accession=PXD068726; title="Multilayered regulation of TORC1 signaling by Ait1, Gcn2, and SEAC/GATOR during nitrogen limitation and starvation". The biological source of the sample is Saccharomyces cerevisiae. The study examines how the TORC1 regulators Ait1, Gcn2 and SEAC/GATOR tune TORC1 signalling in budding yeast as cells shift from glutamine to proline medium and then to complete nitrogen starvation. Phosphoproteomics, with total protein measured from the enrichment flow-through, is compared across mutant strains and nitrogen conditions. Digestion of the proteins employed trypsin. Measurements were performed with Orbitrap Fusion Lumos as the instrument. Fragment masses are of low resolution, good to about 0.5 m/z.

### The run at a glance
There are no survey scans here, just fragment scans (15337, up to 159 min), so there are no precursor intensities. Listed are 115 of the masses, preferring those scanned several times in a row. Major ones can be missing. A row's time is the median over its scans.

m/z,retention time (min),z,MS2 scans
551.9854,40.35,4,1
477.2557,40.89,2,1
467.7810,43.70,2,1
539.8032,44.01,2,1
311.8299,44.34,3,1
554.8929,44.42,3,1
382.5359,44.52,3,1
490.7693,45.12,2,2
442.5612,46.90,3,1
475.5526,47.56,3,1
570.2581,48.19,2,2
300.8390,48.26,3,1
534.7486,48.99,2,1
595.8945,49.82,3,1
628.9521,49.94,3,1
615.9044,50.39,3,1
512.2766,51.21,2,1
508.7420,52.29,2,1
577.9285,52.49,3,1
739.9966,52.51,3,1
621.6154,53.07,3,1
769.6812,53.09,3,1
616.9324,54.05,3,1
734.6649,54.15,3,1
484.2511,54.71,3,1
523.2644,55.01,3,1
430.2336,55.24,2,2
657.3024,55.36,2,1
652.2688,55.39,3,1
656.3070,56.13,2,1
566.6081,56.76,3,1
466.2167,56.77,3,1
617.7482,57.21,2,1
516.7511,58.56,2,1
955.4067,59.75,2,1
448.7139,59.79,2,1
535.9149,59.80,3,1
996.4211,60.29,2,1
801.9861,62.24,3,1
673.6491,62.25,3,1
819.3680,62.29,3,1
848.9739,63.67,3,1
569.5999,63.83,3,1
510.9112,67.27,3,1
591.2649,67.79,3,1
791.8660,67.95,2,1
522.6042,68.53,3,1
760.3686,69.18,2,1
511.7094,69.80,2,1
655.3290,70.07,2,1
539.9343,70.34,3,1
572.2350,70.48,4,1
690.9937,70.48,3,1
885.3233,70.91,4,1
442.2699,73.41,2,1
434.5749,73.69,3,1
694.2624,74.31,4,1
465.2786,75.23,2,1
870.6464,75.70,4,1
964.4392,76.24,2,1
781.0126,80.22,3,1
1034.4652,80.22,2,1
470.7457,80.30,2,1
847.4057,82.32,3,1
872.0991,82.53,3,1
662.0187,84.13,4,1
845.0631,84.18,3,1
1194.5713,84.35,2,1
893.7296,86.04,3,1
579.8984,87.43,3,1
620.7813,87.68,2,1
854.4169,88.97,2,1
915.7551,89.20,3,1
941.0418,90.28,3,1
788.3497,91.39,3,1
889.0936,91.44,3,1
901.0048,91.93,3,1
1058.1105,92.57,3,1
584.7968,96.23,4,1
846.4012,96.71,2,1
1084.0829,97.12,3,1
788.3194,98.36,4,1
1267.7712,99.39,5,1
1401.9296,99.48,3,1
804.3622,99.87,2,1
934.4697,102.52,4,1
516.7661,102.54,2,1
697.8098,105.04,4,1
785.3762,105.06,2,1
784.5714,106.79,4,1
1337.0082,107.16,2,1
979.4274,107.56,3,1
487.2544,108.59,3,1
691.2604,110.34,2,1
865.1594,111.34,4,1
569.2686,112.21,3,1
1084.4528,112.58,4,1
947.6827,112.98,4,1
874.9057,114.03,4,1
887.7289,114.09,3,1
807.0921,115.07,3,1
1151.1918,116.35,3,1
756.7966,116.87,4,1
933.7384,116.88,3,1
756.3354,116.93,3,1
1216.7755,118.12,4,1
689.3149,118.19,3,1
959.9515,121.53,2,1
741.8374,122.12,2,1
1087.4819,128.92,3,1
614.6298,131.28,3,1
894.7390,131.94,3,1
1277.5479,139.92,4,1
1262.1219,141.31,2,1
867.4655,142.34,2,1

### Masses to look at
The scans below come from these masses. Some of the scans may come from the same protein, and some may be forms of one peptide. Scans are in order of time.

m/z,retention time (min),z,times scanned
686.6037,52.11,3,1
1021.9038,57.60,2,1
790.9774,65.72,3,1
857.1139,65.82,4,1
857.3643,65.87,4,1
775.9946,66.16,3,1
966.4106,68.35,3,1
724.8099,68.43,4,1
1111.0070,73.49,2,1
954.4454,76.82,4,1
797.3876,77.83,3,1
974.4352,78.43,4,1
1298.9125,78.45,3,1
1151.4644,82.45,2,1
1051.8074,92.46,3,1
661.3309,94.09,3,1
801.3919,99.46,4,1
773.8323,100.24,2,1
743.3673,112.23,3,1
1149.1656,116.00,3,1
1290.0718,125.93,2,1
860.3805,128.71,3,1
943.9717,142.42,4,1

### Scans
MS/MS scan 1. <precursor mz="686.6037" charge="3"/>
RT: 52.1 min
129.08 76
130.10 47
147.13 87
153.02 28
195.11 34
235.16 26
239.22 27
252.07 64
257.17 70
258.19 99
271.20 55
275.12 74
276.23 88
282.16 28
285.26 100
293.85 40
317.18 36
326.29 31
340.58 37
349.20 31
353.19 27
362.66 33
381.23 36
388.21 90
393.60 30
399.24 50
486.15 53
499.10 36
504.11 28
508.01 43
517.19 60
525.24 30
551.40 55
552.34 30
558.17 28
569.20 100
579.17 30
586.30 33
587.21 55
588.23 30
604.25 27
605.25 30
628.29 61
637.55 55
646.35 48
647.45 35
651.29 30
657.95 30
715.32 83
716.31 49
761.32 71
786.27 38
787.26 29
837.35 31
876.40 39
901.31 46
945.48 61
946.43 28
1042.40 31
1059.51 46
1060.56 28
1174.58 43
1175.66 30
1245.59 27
Possible identities:
1) HNM[Oxidation]STQADNS[Phospho]DDEELQK - 99%
Labelled peaks: y(1)-H2O (129.08); y(1) (147.13); b(2) (252.07); y(2)-H2O (257.17); y(2) (275.12); y(3) (388.21); b(7)^2 (393.60); b(3) (399.24); b(4) (486.15); y(4) (517.19); b(5)-H2O (569.20); y(9)^2 (579.17); b(5) (587.21); y(5) (646.35); b(12)-H3PO4^2 (657.95); b(6) (715.32); b(6) 13C (716.31); y(6) (761.32); b(7) (786.27); y(7) (876.40); b(8) (901.31)

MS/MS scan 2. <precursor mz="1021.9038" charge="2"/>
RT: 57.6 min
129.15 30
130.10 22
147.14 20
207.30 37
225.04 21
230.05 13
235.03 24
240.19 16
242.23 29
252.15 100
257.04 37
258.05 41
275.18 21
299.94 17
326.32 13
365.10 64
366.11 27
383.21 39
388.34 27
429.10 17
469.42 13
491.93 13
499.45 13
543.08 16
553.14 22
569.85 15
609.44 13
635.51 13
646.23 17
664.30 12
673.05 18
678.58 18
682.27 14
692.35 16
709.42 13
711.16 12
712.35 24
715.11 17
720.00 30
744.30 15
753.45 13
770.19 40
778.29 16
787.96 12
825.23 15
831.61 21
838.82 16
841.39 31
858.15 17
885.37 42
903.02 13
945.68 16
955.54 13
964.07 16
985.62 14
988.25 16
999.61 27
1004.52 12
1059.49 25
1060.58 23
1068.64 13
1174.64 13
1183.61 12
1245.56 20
Possible identities:
1) HNMSTQADNS[Phospho]DDEELQK isolated at M+1 - 99%
Labelled peaks: y(1)-H2O (129.15); y(1) (147.14); b(2)-NH3 (235.03); b(2) (252.15); y(2) (275.18); b(3)-H2O (365.10); b(3) (383.21); y(3) (388.34); y(5) (646.23); b(6)-NH3 (682.27); b(7) (770.19); b(8) (885.37); y(9)-H3PO4 (1059.49); y(11)-H3PO4 (1245.56)

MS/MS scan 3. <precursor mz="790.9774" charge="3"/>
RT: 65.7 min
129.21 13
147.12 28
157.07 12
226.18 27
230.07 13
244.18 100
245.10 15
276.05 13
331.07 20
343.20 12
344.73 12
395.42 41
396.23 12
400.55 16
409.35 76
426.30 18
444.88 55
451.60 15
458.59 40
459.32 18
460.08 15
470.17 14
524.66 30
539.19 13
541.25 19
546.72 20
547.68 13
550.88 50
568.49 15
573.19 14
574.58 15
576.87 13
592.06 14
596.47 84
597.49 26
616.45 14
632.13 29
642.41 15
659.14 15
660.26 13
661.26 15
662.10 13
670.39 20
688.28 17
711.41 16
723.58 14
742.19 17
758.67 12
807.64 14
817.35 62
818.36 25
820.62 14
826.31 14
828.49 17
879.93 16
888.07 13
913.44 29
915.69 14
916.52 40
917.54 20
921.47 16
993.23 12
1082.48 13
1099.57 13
Possible identities:
1) VGQHEHEVC[Carbamidomethyl]DAS[Phospho]DSTDS[Phospho]IPK - 45%
2) VGQHEHEVC[Carbamidomethyl]DASDS[Phospho]TDS[Phospho]IPK - 40%
3) none of these - 15%
The fragments leave the site open.
Labelled peaks for the first candidate: a(2) or y(1)-H2O (129.21); y(1) (147.12); b(2) (157.07); y(2)-H2O (226.18); y(2) (244.18); b(6)^2 (344.73); b(7)^2 (409.35); y(4)-H3PO4 (426.30); b(12)-H3PO4^3 (444.88); b(8)^2 (458.59); y(5)-H3PO4 (541.25); b(10)^2 (596.47); y(6)-H3PO4 (642.41); b(6) (688.28); precursor-H3PO4^3 (758.67); b(7) (817.35); b(7) 13C (818.36); b(8) (916.52); b(8) 13C (917.54); y(10)-H3PO4 (1082.48)

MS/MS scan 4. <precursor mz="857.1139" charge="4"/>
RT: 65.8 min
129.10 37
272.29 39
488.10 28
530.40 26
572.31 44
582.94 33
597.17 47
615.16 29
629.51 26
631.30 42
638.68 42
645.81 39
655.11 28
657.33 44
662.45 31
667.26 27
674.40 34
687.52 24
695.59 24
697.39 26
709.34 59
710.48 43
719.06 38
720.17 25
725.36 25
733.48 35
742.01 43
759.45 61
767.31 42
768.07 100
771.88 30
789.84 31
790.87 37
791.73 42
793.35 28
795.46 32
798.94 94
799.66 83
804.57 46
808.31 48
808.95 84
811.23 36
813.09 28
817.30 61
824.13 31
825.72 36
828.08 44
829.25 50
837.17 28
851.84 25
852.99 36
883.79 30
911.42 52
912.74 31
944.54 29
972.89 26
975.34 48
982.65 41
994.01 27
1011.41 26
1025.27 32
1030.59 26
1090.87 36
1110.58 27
Possible identities:
1) EDERSAGDDNLS[Phospho]GHSVPSS[Phospho]GSAQATTHQTAPR - 15%
2) EDERSAGDDNLS[Phospho]GHSVPSSGS[Phospho]AQATTHQTAPR - 15%
3) EDERSAGDDNLS[Phospho]GHSVPS[Phospho]SGSAQATTHQTAPR - 15%
4) EDERSAGDDNLS[Phospho]GHS[Phospho]VPSSGSAQATTHQTAPR - 10%
5) none of these - 45%
The fragments leave the site open.
Labelled peaks for the first candidate: y(2) (272.29); b(9)^2 (488.10); y(5) (572.31); y(19)^3 (667.26); b(20)-H3PO4^3 (687.52); y(6) (709.34); b(14)-H3PO4^2 (733.48); y(7)-NH3 (793.35); y(8) (911.42); b(9) (975.34); b(20)-H3PO4^2 (1030.59); y(10) (1110.58)

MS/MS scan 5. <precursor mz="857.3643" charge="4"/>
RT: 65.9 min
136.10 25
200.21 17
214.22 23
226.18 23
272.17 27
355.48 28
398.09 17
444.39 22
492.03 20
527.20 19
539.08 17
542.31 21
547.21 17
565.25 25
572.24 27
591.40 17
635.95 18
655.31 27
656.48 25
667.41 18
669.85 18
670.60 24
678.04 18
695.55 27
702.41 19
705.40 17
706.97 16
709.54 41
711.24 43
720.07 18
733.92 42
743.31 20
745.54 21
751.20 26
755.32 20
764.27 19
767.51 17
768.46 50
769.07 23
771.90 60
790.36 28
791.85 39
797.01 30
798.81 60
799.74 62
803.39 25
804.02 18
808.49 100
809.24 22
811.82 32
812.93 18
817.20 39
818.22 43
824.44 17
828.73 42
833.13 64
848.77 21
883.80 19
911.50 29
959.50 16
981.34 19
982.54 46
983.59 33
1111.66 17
Possible identities:
1) EDERS[Phospho]AGDDNLSGHS[Phospho]VPSSGSAQATTHQTAPR isolated at M+1 - 35%
2) EDERS[Phospho]AGDDNLS[Phospho]GHSVPSSGSAQATTHQTAPR isolated at M+1 - 30%
3) EDERSAGDDNLS[Phospho]GHS[Phospho]VPSSGSAQATTHQTAPR isolated at M+1 - 10%
4) none of these - 25%
The fragments leave the site open.
Labelled peaks for the first candidate: y(2) (272.17); y(6)^2 (355.48); y(4) (444.39); y(9)^2 (492.03); y(5) (572.24); y(11)^2 (591.40); y(14)^2 (706.97); y(6) (709.54); b(6)-NH3 (751.20); b(6) (768.46); y(16)^2 (798.81); b(15)-H3PO4^2 (817.20); y(17)^2 (848.77); y(8) (911.50); y(9) (982.54); y(9) 13C (983.59)

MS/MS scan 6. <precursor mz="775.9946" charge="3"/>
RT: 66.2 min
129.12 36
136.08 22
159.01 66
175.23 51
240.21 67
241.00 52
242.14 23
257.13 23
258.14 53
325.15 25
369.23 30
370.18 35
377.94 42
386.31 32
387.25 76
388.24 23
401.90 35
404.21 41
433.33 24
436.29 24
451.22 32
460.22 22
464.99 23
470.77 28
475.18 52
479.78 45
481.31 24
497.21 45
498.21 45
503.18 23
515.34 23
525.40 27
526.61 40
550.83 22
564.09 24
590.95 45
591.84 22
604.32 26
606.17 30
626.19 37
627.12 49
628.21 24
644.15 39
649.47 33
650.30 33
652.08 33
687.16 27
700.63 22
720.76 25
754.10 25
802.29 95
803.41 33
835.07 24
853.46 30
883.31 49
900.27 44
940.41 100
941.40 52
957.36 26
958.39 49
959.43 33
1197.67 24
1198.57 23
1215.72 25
Possible identities:
1) QEEQEQQIEQSS[Phospho]PTEANDR - 95%
Labelled peaks: y(1) (175.23); b(2) (258.14); b(3) (387.25); b(3) 13C (388.24); y(7)^2 (401.90); y(3) (404.21); y(8)-H3PO4^2 (436.29); y(4) (475.18); b(4)-H2O (497.21); b(4) (515.34); y(5) (604.32); b(5) (644.15); y(6)-H2O (687.16); y(7) (802.29); y(7) 13C (803.41); b(7) (900.27)

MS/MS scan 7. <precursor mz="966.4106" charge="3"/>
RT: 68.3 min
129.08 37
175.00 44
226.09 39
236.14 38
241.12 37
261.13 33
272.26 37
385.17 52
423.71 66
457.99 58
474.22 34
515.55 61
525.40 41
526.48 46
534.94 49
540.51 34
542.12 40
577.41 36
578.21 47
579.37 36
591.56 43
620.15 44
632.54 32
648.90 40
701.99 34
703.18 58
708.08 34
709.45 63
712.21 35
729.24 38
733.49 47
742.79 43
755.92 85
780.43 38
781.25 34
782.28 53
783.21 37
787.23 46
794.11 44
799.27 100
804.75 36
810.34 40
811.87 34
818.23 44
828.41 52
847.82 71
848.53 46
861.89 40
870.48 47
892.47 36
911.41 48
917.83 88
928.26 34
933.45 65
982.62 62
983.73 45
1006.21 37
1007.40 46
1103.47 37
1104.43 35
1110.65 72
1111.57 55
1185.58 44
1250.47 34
Possible identities:
1) S[Phospho]AGDDNLS[Phospho]GHSVPSSGSAQATTHQTAPR isolated at M+1 - 40%
2) S[Phospho]AGDDNLSGHS[Phospho]VPSSGSAQATTHQTAPR isolated at M+1 - 10%
3) SAGDDNLS[Phospho]GHS[Phospho]VPSSGSAQATTHQTAPR isolated at M+1 - 5%
4) none of these - 45%
The fragments leave the site open.
Labelled peaks for the first candidate: y(2) (272.26); y(6) (709.45); b(14)^2 (742.79); y(16)^2 (799.27); y(17)^2 (848.53); y(8) (911.41); precursor-H3PO4^3 (933.45); y(9) (982.62); y(9) 13C (983.73); b(11)-H3PO4 (1103.47); y(10) (1110.65); y(10) 13C (1111.57)

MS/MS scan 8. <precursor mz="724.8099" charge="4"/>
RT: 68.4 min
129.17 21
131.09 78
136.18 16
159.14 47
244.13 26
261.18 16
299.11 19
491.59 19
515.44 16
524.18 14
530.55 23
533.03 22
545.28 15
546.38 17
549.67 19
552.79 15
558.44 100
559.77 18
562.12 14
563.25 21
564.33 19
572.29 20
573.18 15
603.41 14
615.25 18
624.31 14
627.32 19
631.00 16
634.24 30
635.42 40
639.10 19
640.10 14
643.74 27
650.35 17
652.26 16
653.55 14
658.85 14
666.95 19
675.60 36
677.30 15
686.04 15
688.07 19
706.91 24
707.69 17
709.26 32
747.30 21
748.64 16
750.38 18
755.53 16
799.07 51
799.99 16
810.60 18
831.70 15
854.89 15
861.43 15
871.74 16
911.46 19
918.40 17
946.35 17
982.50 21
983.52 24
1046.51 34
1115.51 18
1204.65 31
Possible identities:
1) SAGDDNLS[Phospho]GHS[Phospho]VPSSGSAQATTHQTAPR - 70%
2) S[Phospho]AGDDNLSGHS[Phospho]VPSSGSAQATTHQTAPR - 5%
3) S[Phospho]AGDDNLS[Phospho]GHSVPSSGSAQATTHQTAPR - 5%
4) none of these - 20%
The fragments leave the site open.
Labelled peaks for the first candidate: a(2) (131.09); b(2) (159.14); y(5) (572.29); b(13)-H3PO4^2 (650.35); y(14)^2 (706.91); y(6) (709.26); y(15)^2 (750.38); y(16)^2 (799.07); y(8) (911.46); y(9) (982.50)

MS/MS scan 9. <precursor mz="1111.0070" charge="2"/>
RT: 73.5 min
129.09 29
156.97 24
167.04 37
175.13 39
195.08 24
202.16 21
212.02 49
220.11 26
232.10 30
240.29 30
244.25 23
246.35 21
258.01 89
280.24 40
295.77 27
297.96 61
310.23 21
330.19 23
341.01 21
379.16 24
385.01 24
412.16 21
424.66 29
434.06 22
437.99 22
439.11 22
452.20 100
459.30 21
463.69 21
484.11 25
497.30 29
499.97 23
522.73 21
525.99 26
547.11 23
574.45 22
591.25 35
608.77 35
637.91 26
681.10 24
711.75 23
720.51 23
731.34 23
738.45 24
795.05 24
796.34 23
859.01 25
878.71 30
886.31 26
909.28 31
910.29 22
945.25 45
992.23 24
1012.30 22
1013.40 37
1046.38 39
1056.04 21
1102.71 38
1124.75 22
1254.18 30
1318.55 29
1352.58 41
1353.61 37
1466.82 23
Possible identities:
1) QESNPSILNNNTNNNDNYR - 99%
Labelled peaks: y(1) (175.13); b(2) (258.01); y(3) (452.20); b(4) (459.30); b(7)-H2O (738.45); y(7) (909.28); y(7) 13C (910.29); y(11) (1352.58); y(11) 13C (1353.61)

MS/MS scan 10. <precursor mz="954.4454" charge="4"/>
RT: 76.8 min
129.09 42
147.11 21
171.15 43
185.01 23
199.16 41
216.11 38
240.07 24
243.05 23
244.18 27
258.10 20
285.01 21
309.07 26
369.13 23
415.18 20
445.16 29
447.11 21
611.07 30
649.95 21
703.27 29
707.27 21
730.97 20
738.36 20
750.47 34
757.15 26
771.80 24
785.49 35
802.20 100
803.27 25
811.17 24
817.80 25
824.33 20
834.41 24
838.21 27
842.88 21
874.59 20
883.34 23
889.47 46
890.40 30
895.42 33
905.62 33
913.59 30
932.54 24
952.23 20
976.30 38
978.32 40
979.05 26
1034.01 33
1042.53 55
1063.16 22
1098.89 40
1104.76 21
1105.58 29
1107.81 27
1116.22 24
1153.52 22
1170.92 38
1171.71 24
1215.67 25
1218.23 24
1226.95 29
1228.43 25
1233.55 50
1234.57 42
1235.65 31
Possible identities:
1) [Acetyl]-SSKPDTGSEISGPQRQEEQEQQIEQSSPTEANDR - 90%
Labelled peaks: y(8)^2 (445.16); b(14)^2 (707.27); b(15)^2 (785.49); y(7) or b(8) (802.20); y(8) (889.47); y(8) 13C (890.40); y(23)^3 (895.42); b(17)^2 (913.59); y(9) (976.30); b(18)^2 (978.32); b(19)^2 (1042.53); b(21)^2 (1170.92); y(11) (1233.55); y(11) 13C (1234.57)

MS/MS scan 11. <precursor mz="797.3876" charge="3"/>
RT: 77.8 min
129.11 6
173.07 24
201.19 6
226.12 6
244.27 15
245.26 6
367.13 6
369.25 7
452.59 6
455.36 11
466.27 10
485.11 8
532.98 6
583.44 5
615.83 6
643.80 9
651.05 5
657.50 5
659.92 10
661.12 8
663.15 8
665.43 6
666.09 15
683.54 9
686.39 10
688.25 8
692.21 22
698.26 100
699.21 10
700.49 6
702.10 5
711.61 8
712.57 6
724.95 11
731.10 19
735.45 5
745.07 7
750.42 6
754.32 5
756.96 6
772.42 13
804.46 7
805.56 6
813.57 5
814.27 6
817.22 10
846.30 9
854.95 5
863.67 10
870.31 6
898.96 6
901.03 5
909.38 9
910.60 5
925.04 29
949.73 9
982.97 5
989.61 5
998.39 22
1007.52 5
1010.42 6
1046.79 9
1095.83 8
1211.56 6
Possible identities:
1) TVPPTAVNSTLNSTHGTETAS[Phospho]PK - 80%
2) TVPPTAVNSTLNSTHGTET[Phospho]ASPK - 15%
The fragments leave the site open.
Labelled peaks for the first candidate: y(1)-H2O (129.11); a(2) (173.07); b(2) (201.19); y(2)-H2O (226.12); y(2) (244.27); y(9)-H3PO4^2 (455.36); y(5) (583.44); y(13)-H3PO4^2 (663.15); b(14)-H2O^2 (683.54); b(14)^2 (692.21); y(21)-H3PO4^3 or y(20)^3 (698.26); y(13)^2 (711.61); y(21)^3 or y(22)-H3PO4^3 (731.10); y(15)-H3PO4^2 (756.96); y(8)-H3PO4 (772.42); y(8) (870.31); y(18)-H3PO4^2 (898.96); y(9)-H3PO4 (909.38); y(19)-H3PO4^2 (949.73); y(19)^2 or y(20)-H3PO4^2 (998.39); y(9) (1007.52); y(10)-H3PO4 (1010.42); y(21)-H3PO4^2 or y(20)^2 (1046.79); y(21)^2 (1095.83); y(12)-H3PO4 (1211.56)

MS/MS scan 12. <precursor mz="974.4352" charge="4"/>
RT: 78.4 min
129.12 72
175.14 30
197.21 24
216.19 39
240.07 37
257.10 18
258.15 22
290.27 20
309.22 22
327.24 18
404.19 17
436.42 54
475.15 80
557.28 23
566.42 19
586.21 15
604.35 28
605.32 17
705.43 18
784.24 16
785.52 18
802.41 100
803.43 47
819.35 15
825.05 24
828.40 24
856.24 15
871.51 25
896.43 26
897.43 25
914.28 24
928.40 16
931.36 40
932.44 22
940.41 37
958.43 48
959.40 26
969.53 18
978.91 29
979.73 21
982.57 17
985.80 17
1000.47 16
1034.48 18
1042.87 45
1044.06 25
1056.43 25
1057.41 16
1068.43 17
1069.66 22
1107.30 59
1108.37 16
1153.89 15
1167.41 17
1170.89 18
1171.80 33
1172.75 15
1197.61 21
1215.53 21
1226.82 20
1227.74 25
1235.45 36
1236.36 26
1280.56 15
Against scan 10, the neutral mass is about 79.96 Da heavier. Shared peaks include scan 10's b(15)^2 and b(19)^2. Moved by the same mass: that scan's y(9) to 1056.43.
Possible identities:
1) [Acetyl]-SSKPDTGSEISGPQRQEEQEQQIEQSS[Phospho]PTEANDR - 90%
Labelled peaks: y(1) (175.14); y(2) (290.27); b(3)-H2O (327.24); y(3) (404.19); y(8)-H3PO4^2 (436.42); y(4) (475.15); b(5) (557.28); b(11)^2 (566.42); y(5) (604.35); y(6) (705.43); b(15)^2 (785.52); y(7) or b(8) (802.41); y(8)-H3PO4 (871.51); b(9) (931.36); b(9) 13C (932.44); y(9)-H3PO4 (958.43); y(9)-H3PO4 13C (959.40); y(8) or b(18)-H2O^2 (969.53); b(19)^2 (1042.87); y(9) (1056.43); y(9) 13C (1057.41); b(20)^2 (1107.30); y(11)-H3PO4 (1215.53); b(22)^2 (1235.45)

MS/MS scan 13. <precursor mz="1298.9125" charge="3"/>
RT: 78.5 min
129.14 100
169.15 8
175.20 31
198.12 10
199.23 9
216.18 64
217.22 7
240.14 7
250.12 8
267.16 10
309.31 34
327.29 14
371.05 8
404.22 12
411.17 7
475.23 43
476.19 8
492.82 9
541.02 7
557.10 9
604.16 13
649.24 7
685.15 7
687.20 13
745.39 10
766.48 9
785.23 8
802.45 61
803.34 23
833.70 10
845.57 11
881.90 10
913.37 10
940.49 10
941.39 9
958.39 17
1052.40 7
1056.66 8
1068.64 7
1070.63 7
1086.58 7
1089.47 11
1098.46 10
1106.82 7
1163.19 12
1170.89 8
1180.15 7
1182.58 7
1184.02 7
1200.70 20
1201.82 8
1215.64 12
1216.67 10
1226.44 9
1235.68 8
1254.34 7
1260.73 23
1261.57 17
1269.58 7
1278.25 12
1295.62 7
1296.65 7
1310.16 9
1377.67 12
Same neutral mass as scan 12, in a different charge state and at about the same time. Shared peaks include that scan's y(1), y(3) and y(4).
Possible identities:
1) [Acetyl]-SSKPDTGSEISGPQRQEEQEQQIEQSS[Phospho]PTEANDR - 75%
2) [Acetyl]-SSKPDTGSEISGPQRQEEQEQQIEQS[Phospho]SPTEANDR - 5%
3) [Acetyl]-SSKPDTGSEISGPQRQEEQEQQIEQSSPT[Phospho]EANDR - 5%
The fragments leave the site open.
Labelled peaks for the first candidate: y(1) (175.20); b(3)-H2O (327.29); y(3) (404.22); y(4) (475.23); y(4) 13C (476.19); y(7) or b(8) (802.45); b(9)-H2O (913.37); y(9)-H3PO4 (958.39); y(10)-H3PO4 (1086.58); y(11)-H3PO4 (1215.64); y(11)-H3PO4 13C (1216.67); y(11)-H2O (1295.62)

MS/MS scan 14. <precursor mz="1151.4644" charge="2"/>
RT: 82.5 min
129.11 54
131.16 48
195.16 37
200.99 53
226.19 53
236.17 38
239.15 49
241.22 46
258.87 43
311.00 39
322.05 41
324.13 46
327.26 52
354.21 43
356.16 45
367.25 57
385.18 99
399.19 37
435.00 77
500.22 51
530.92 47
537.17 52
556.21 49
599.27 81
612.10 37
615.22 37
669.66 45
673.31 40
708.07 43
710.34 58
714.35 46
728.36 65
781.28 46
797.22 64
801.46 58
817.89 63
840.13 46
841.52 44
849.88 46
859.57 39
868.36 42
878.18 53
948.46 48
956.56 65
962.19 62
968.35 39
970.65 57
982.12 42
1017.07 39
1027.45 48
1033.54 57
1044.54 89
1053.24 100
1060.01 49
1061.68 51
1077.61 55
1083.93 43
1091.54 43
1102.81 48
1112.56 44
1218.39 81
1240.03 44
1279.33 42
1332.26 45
Possible identities:
1) S[Phospho]ALDVGEHSDSS[Phospho]DIEVDHTK isolated at M+1 - 50%
2) S[Phospho]ALDVGEHSDS[Phospho]SDIEVDHTK isolated at M+1 - 20%
3) S[Phospho]ALDVGEHS[Phospho]DSSDIEVDHTK isolated at M+1 - 15%
4) SALDVGEHS[Phospho]DSS[Phospho]DIEVDHTK isolated at M+1 - 10%
The fragments leave the site open.
Labelled peaks for the first candidate: y(1)-H2O (129.11); b(2) (239.15); a(3) (324.13); y(3) (385.18); y(4) (500.22); y(5) (599.27); y(6) (728.36); y(7) (841.52); y(15)^2 (868.36); y(8) (956.56); y(10)-H3PO4 (1112.56)

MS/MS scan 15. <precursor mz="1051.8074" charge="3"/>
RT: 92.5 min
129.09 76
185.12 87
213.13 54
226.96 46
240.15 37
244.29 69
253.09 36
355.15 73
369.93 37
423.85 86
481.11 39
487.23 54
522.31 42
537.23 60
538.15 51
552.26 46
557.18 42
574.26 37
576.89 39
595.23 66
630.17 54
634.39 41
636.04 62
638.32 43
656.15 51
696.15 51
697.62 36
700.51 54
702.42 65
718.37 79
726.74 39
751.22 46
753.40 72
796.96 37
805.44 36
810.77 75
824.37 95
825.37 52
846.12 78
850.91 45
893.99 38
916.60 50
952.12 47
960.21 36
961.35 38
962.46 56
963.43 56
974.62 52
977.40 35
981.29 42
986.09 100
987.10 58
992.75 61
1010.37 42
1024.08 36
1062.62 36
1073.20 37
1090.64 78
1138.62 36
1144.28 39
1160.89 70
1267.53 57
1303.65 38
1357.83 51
Possible identities:
1) SRESIT[Phospho]PNGMDDVS[Phospho]ISNVEHPRPTEPK isolated at M+1 - 30%
2) S[Phospho]RESITPNGMDDVS[Phospho]ISNVEHPRPTEPK isolated at M+1 - 15%
3) SRESIT[Phospho]PNGMDDVSIS[Phospho]NVEHPRPTEPK isolated at M+1 - 15%
4) SRES[Phospho]ITPNGMDDVS[Phospho]ISNVEHPRPTEPK isolated at M+1 - 10%
5) none of these - 30%
The fragments leave the site open.
Labelled peaks for the first candidate: y(2) or b(2) (244.29); y(7) (824.37); b(23)^3 or y(16)-H3PO4^2 (893.99); y(8) (961.35); y(9) (1090.64); y(11) (1303.65)

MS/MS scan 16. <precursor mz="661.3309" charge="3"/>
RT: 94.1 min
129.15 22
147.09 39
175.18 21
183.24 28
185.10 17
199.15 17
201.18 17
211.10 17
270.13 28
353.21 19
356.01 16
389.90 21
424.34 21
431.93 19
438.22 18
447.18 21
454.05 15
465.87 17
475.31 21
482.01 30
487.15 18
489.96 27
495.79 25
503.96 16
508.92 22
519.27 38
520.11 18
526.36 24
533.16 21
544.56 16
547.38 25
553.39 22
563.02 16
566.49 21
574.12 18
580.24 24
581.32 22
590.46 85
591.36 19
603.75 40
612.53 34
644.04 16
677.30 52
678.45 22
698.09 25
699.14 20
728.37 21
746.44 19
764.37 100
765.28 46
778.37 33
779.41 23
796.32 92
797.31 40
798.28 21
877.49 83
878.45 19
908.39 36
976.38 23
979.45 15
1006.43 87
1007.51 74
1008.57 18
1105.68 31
Possible identities:
1) RLT[Phospho]ESEPLVLSSAEQSR - 85%
2) RLTES[Phospho]EPLVLSSAEQSR - 10%
The fragments leave the site open.
Labelled peaks for the first candidate: a(1) (129.15); y(1) (175.18); b(2) (270.13); b(3)-H3PO4 (353.21); b(7)^2 (447.18); b(8)^2 (503.96); y(4) (519.27); b(9)^2 (553.39); b(4) (580.24); y(5) (590.46); y(5) 13C (591.36); y(6) (677.30); y(6) 13C (678.45); y(7) (764.37); y(7) 13C (765.28); b(6) (796.32); b(6) 13C (797.31); y(8) (877.49); y(8) 13C (878.45); y(9) (976.38); b(8) (1006.43); b(9) (1105.68)

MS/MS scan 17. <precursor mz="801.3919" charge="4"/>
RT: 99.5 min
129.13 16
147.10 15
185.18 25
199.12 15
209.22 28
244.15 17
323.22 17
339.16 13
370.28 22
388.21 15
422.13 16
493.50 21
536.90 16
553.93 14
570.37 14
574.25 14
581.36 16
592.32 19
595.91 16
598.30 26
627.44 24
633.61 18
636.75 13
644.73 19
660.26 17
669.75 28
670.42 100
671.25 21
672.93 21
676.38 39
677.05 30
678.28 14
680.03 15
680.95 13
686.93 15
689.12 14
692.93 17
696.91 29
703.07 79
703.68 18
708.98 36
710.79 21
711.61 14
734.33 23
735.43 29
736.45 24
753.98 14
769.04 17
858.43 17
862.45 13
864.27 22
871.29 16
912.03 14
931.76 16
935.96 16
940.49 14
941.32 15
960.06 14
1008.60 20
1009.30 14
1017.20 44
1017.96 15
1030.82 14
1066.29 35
Possible identities:
1) AHNVSTFNNSPGPDNDLIRGST[Phospho]TEPIQLK - 30%
2) AHNVSTFNNSPGPDNDLIRGS[Phospho]TTEPIQLK - 25%
3) AHNVSTFNNSPGPDNDLIRGSTT[Phospho]EPIQLK - 25%
4) AHNVSTFNNS[Phospho]PGPDNDLIRGSTTEPIQLK - 15%
The fragments leave the site open.
Labelled peaks for the first candidate: y(1)-H2O (129.13); y(1) (147.10); b(2) (209.22); b(3) (323.22); y(3) (388.21); b(4) (422.13); b(9)^2 (493.50); b(10)^2 (536.90); y(5)-NH3 (581.36); b(6)-H2O (592.32); y(5) (598.30); b(20)^3 (703.07); b(8) (871.29); y(16)^2 (940.49); y(19)^2 (1066.29)

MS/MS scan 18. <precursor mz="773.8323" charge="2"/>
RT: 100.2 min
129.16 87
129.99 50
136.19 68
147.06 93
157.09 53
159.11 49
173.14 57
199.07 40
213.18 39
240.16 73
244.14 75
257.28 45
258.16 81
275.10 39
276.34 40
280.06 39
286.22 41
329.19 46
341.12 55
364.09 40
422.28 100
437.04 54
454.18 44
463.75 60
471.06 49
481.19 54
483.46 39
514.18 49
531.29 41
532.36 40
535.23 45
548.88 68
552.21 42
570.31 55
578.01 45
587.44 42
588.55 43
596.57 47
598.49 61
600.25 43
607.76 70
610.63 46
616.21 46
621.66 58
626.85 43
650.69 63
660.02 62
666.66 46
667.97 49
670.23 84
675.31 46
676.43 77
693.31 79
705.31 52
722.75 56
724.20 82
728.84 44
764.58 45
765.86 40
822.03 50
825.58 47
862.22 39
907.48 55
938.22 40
Possible identities:
1) GS[Phospho]ITDNDNDLFQK - 80%
2) GSIT[Phospho]DNDNDLFQK - 20%
The fragments leave the site open.
Labelled peaks for the first candidate: y(1) (147.06); b(3)-H3PO4 (240.16); y(2) (275.10); b(4)-H3PO4 (341.12); y(3) (422.28); y(4) (535.23); b(6)-H3PO4 (570.31)

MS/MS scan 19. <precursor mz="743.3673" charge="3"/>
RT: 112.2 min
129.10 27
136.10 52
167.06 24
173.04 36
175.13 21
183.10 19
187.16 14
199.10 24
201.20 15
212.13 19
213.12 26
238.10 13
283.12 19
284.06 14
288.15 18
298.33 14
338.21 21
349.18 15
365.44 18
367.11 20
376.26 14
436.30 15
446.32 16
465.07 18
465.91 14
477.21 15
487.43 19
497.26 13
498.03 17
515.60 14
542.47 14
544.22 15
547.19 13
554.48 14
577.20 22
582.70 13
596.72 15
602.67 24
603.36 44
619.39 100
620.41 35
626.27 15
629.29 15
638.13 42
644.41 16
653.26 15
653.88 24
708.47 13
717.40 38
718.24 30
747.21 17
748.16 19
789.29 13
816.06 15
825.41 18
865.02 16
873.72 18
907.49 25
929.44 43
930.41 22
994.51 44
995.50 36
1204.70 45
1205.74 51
Possible identities:
1) EATTPTIET[Phospho]PISC[Carbamidomethyl]KPSLFR - 40%
2) EATTPT[Phospho]IETPISC[Carbamidomethyl]KPSLFR - 25%
3) EATT[Phospho]PTIETPISC[Carbamidomethyl]KPSLFR - 20%
4) EAT[Phospho]TPTIETPISC[Carbamidomethyl]KPSLFR - 10%
The fragments leave the site open.
Labelled peaks for the first candidate: a(2) (173.04); y(1) (175.13); b(2)-H2O (183.10); b(2) (201.20); y(9)^2 (554.48); y(5) (619.39); y(5) 13C (620.41); y(14)-H3PO4^2 (816.06); b(8)-H2O (825.41); y(14)^2 (865.02); y(7) (907.49); y(8) (994.51); y(8) 13C (995.50); y(10) (1204.70)

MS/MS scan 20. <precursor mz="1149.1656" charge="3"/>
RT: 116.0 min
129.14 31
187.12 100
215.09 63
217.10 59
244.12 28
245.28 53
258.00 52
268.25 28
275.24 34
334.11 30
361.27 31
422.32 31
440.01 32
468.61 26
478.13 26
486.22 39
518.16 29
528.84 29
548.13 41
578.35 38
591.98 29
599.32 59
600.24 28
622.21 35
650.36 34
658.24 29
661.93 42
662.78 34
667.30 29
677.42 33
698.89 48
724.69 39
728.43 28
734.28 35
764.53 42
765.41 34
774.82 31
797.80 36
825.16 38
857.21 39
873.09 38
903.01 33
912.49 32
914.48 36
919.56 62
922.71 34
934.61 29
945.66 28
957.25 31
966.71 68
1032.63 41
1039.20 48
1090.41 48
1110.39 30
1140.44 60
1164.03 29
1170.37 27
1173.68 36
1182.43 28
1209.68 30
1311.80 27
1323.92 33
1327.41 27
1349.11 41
Possible identities:
1) SGPFSNLSYDSNESEQRGS[Phospho]ITDNDNDLFQK isolated at M+1 - 25%
2) SGPFSNLSYDSNES[Phospho]EQRGSITDNDNDLFQK isolated at M+1 - 20%
3) SGPFS[Phospho]NLSYDSNESEQRGSITDNDNDLFQK isolated at M+1 - 10%
4) SGPFSNLSYDS[Phospho]NESEQRGSITDNDNDLFQK isolated at M+1 - 10%
5) none of these - 35%
The fragments leave the site open.
Labelled peaks for the first candidate: y(1)-H2O (129.14); y(4)^2 (268.25); y(2) (275.24); y(3) (422.32); y(4)-NH3 (518.16); y(5) (650.36); y(11)^2 (661.93); y(6) (764.53); y(10) (1209.68); b(25)-H3PO4^2 (1349.11)

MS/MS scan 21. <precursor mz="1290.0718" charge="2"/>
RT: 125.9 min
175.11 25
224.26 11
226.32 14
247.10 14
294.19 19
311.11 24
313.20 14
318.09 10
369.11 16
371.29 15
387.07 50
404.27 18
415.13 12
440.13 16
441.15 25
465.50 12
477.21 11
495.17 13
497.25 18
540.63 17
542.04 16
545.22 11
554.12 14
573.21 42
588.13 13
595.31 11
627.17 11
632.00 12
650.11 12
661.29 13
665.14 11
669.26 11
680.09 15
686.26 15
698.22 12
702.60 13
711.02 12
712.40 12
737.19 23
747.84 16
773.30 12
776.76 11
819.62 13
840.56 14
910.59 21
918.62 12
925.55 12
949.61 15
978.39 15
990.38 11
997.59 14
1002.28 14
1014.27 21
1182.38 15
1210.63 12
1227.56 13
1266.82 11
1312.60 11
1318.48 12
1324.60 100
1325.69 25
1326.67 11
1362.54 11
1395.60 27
Possible identities:
1) S[Phospho]VSMADLSVAAAAPNGEFTSTSNDR isolated at M+1 - 65%
2) SVS[Phospho]MADLSVAAAAPNGEFTSTSNDR isolated at M+1 - 10%
3) none of these - 25%
The fragments leave the site open.
Labelled peaks for the first candidate: y(1) (175.11); b(4)-H3PO4 (387.07); y(3) (404.27); b(6)-H3PO4 (573.21); y(6)-H2O (661.29); b(7)-H3PO4 (686.26); b(8)-H3PO4 (773.30); y(11) (1227.56); y(12) (1324.60); y(12) 13C (1325.69); y(13) (1395.60)

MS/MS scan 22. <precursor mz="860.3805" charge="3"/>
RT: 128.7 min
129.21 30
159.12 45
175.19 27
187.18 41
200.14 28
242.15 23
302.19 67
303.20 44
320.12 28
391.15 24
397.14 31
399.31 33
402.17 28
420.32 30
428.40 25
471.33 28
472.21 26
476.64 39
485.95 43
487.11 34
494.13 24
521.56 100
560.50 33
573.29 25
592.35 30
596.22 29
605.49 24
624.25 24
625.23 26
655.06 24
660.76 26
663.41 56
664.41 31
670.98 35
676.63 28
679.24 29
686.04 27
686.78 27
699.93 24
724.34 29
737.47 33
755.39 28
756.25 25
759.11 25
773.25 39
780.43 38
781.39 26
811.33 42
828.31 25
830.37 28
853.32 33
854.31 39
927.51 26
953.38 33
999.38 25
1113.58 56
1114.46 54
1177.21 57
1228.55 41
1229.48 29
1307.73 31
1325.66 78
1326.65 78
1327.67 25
Possible identities:
1) S[Phospho]VSMADLSVAAAAPN[Deamidated]GEFTSTSNDR - 90%
Labelled peaks: y(1) (175.19); b(6)-H3PO4 (573.29); y(5) (592.35); y(12)^2 (663.41); b(14)^2 (676.63); y(6) (679.24); y(7) (780.43); y(8) (927.51); y(10) (1113.58); y(11) (1228.55); y(11) 13C (1229.48); y(12) (1325.66); y(12) 13C (1326.65)

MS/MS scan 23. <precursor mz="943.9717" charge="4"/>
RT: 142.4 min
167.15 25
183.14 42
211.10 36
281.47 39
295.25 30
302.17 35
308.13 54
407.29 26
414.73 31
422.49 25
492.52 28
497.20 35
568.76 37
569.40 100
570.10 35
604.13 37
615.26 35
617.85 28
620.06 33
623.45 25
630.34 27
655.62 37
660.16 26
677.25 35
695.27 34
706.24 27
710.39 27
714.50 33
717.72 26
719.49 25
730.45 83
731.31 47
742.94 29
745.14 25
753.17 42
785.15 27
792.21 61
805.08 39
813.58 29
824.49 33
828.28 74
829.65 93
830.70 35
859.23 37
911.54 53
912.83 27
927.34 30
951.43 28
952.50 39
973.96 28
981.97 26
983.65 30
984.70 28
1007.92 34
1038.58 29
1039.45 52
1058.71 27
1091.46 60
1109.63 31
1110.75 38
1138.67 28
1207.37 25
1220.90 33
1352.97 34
Possible identities:
1) SPNDSLHSISAPPLIPS[Phospho]PKVDFSAPPLVPTNSTT[Phospho]K isolated at M+1 - 20%
2) SPNDSLHSISAPPLIPS[Phospho]PKVDFSAPPLVPTNST[Phospho]TK isolated at M+1 - 15%
3) SPNDSLHSISAPPLIPS[Phospho]PKVDFSAPPLVPTNS[Phospho]TTK isolated at M+1 - 10%
4) S[Phospho]PNDSLHSISAPPLIPSPKVDFSAPPLVPTNSTT[Phospho]K isolated at M+1 - 10%
5) none of these - 45%
The fragments leave the site open.
Labelled peaks for the first candidate: b(2)-H2O (167.15); y(11)^2 (617.85); y(5) (630.34); y(7)-H3PO4 (730.45); b(21)^3 (745.14); y(7) (828.28); y(8) (927.34); b(9) (951.43); y(28)^3 (1007.92); b(10) (1038.58); y(30)^3 or b(11)-H2O (1091.46); b(11) (1109.63); b(24)-H3PO4^2 (1220.90)

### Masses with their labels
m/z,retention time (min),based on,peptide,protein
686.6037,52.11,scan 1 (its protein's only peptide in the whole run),HNM[Oxidation]STQADNS[Phospho]DDEELQK,HSE1 (rests on one peptide)
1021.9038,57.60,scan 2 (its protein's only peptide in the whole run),HNMSTQADNS[Phospho]DDEELQK isolated at M+1,HSE1 (rests on one peptide)
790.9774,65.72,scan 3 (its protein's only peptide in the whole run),VGQHEHEVC[Carbamidomethyl]DAS[Phospho]DSTDS[Phospho]IPK (site uncertain),TRS85 (rests on one peptide)
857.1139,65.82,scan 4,EDERSAGDDNLS[Phospho]GHSVPSS[Phospho]GSAQATTHQTAPR (only a guess),"MEH1, if the peptide is right"
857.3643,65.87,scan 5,EDERS[Phospho]AGDDNLSGHS[Phospho]VPSSGSAQATTHQTAPR isolated at M+1 (only a guess),"MEH1, if the peptide is right"
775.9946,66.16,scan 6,QEEQEQQIEQSS[Phospho]PTEANDR,CYR1
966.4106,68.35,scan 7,S[Phospho]AGDDNLS[Phospho]GHSVPSSGSAQATTHQTAPR isolated at M+1 (only a guess),"MEH1, if the peptide is right"
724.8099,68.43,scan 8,SAGDDNLS[Phospho]GHS[Phospho]VPSSGSAQATTHQTAPR (site uncertain),MEH1
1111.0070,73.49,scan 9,QESNPSILNNNTNNNDNYR,GIS1
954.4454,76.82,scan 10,[Acetyl]-SSKPDTGSEISGPQRQEEQEQQIEQSSPTEANDR,CYR1
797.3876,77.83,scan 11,TVPPTAVNSTLNSTHGTETAS[Phospho]PK (site uncertain),CYR1
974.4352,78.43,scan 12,[Acetyl]-SSKPDTGSEISGPQRQEEQEQQIEQSS[Phospho]PTEANDR,CYR1
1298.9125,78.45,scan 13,[Acetyl]-SSKPDTGSEISGPQRQEEQEQQIEQSS[Phospho]PTEANDR (site uncertain),CYR1
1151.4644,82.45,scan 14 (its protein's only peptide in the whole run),S[Phospho]ALDVGEHSDSS[Phospho]DIEVDHTK isolated at M+1 (site uncertain),DPB3 (rests on one peptide)
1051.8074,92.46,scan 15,SRESIT[Phospho]PNGMDDVS[Phospho]ISNVEHPRPTEPK isolated at M+1 (only a guess),"CYR1, if the peptide is right"
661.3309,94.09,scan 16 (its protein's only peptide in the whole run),RLT[Phospho]ESEPLVLSSAEQSR (site uncertain),YPK9 (rests on one peptide)
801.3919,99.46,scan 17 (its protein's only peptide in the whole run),AHNVSTFNNSPGPDNDLIRGST[Phospho]TEPIQLK (site uncertain),TY1B-BL (or a close relative) (rests on one peptide)
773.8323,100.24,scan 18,GS[Phospho]ITDNDNDLFQK (site uncertain),GIS1
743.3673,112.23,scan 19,EATTPTIET[Phospho]PISC[Carbamidomethyl]KPSLFR (site uncertain),CYR1
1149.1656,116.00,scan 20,SGPFSNLSYDSNESEQRGS[Phospho]ITDNDNDLFQK isolated at M+1 (only a guess),"GIS1, if the peptide is right"
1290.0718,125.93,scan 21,S[Phospho]VSMADLSVAAAAPNGEFTSTSNDR isolated at M+1 (uncertain),"CYR1, if the peptide is right"
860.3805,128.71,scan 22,S[Phospho]VSMADLSVAAAAPN[Deamidated]GEFTSTSNDR,CYR1
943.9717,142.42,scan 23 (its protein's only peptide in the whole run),SPNDSLHSISAPPLIPS[Phospho]PKVDFSAPPLVPTNSTT[Phospho]K isolated at M+1 (only a guess),"SWA2, if the peptide is right (rests on one peptide)"

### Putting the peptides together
- Scans 6, 10, 11, 12, 13, 19 and 22: 5 peptides of Adenylate cyclase (CYR1, P08678). These scans cover residues 2-35, 368-386, 400-422 and 433-457 of its 2026 residues. Scans 15 and 21 may belong here too.
- Scans 9 and 18: 2 peptides of Transcriptional activator/repressor GIS1 (GIS1, Q03833). These scans cover residues 350-362 and 778-796 of its 894 residues. Scan 20 may belong here too.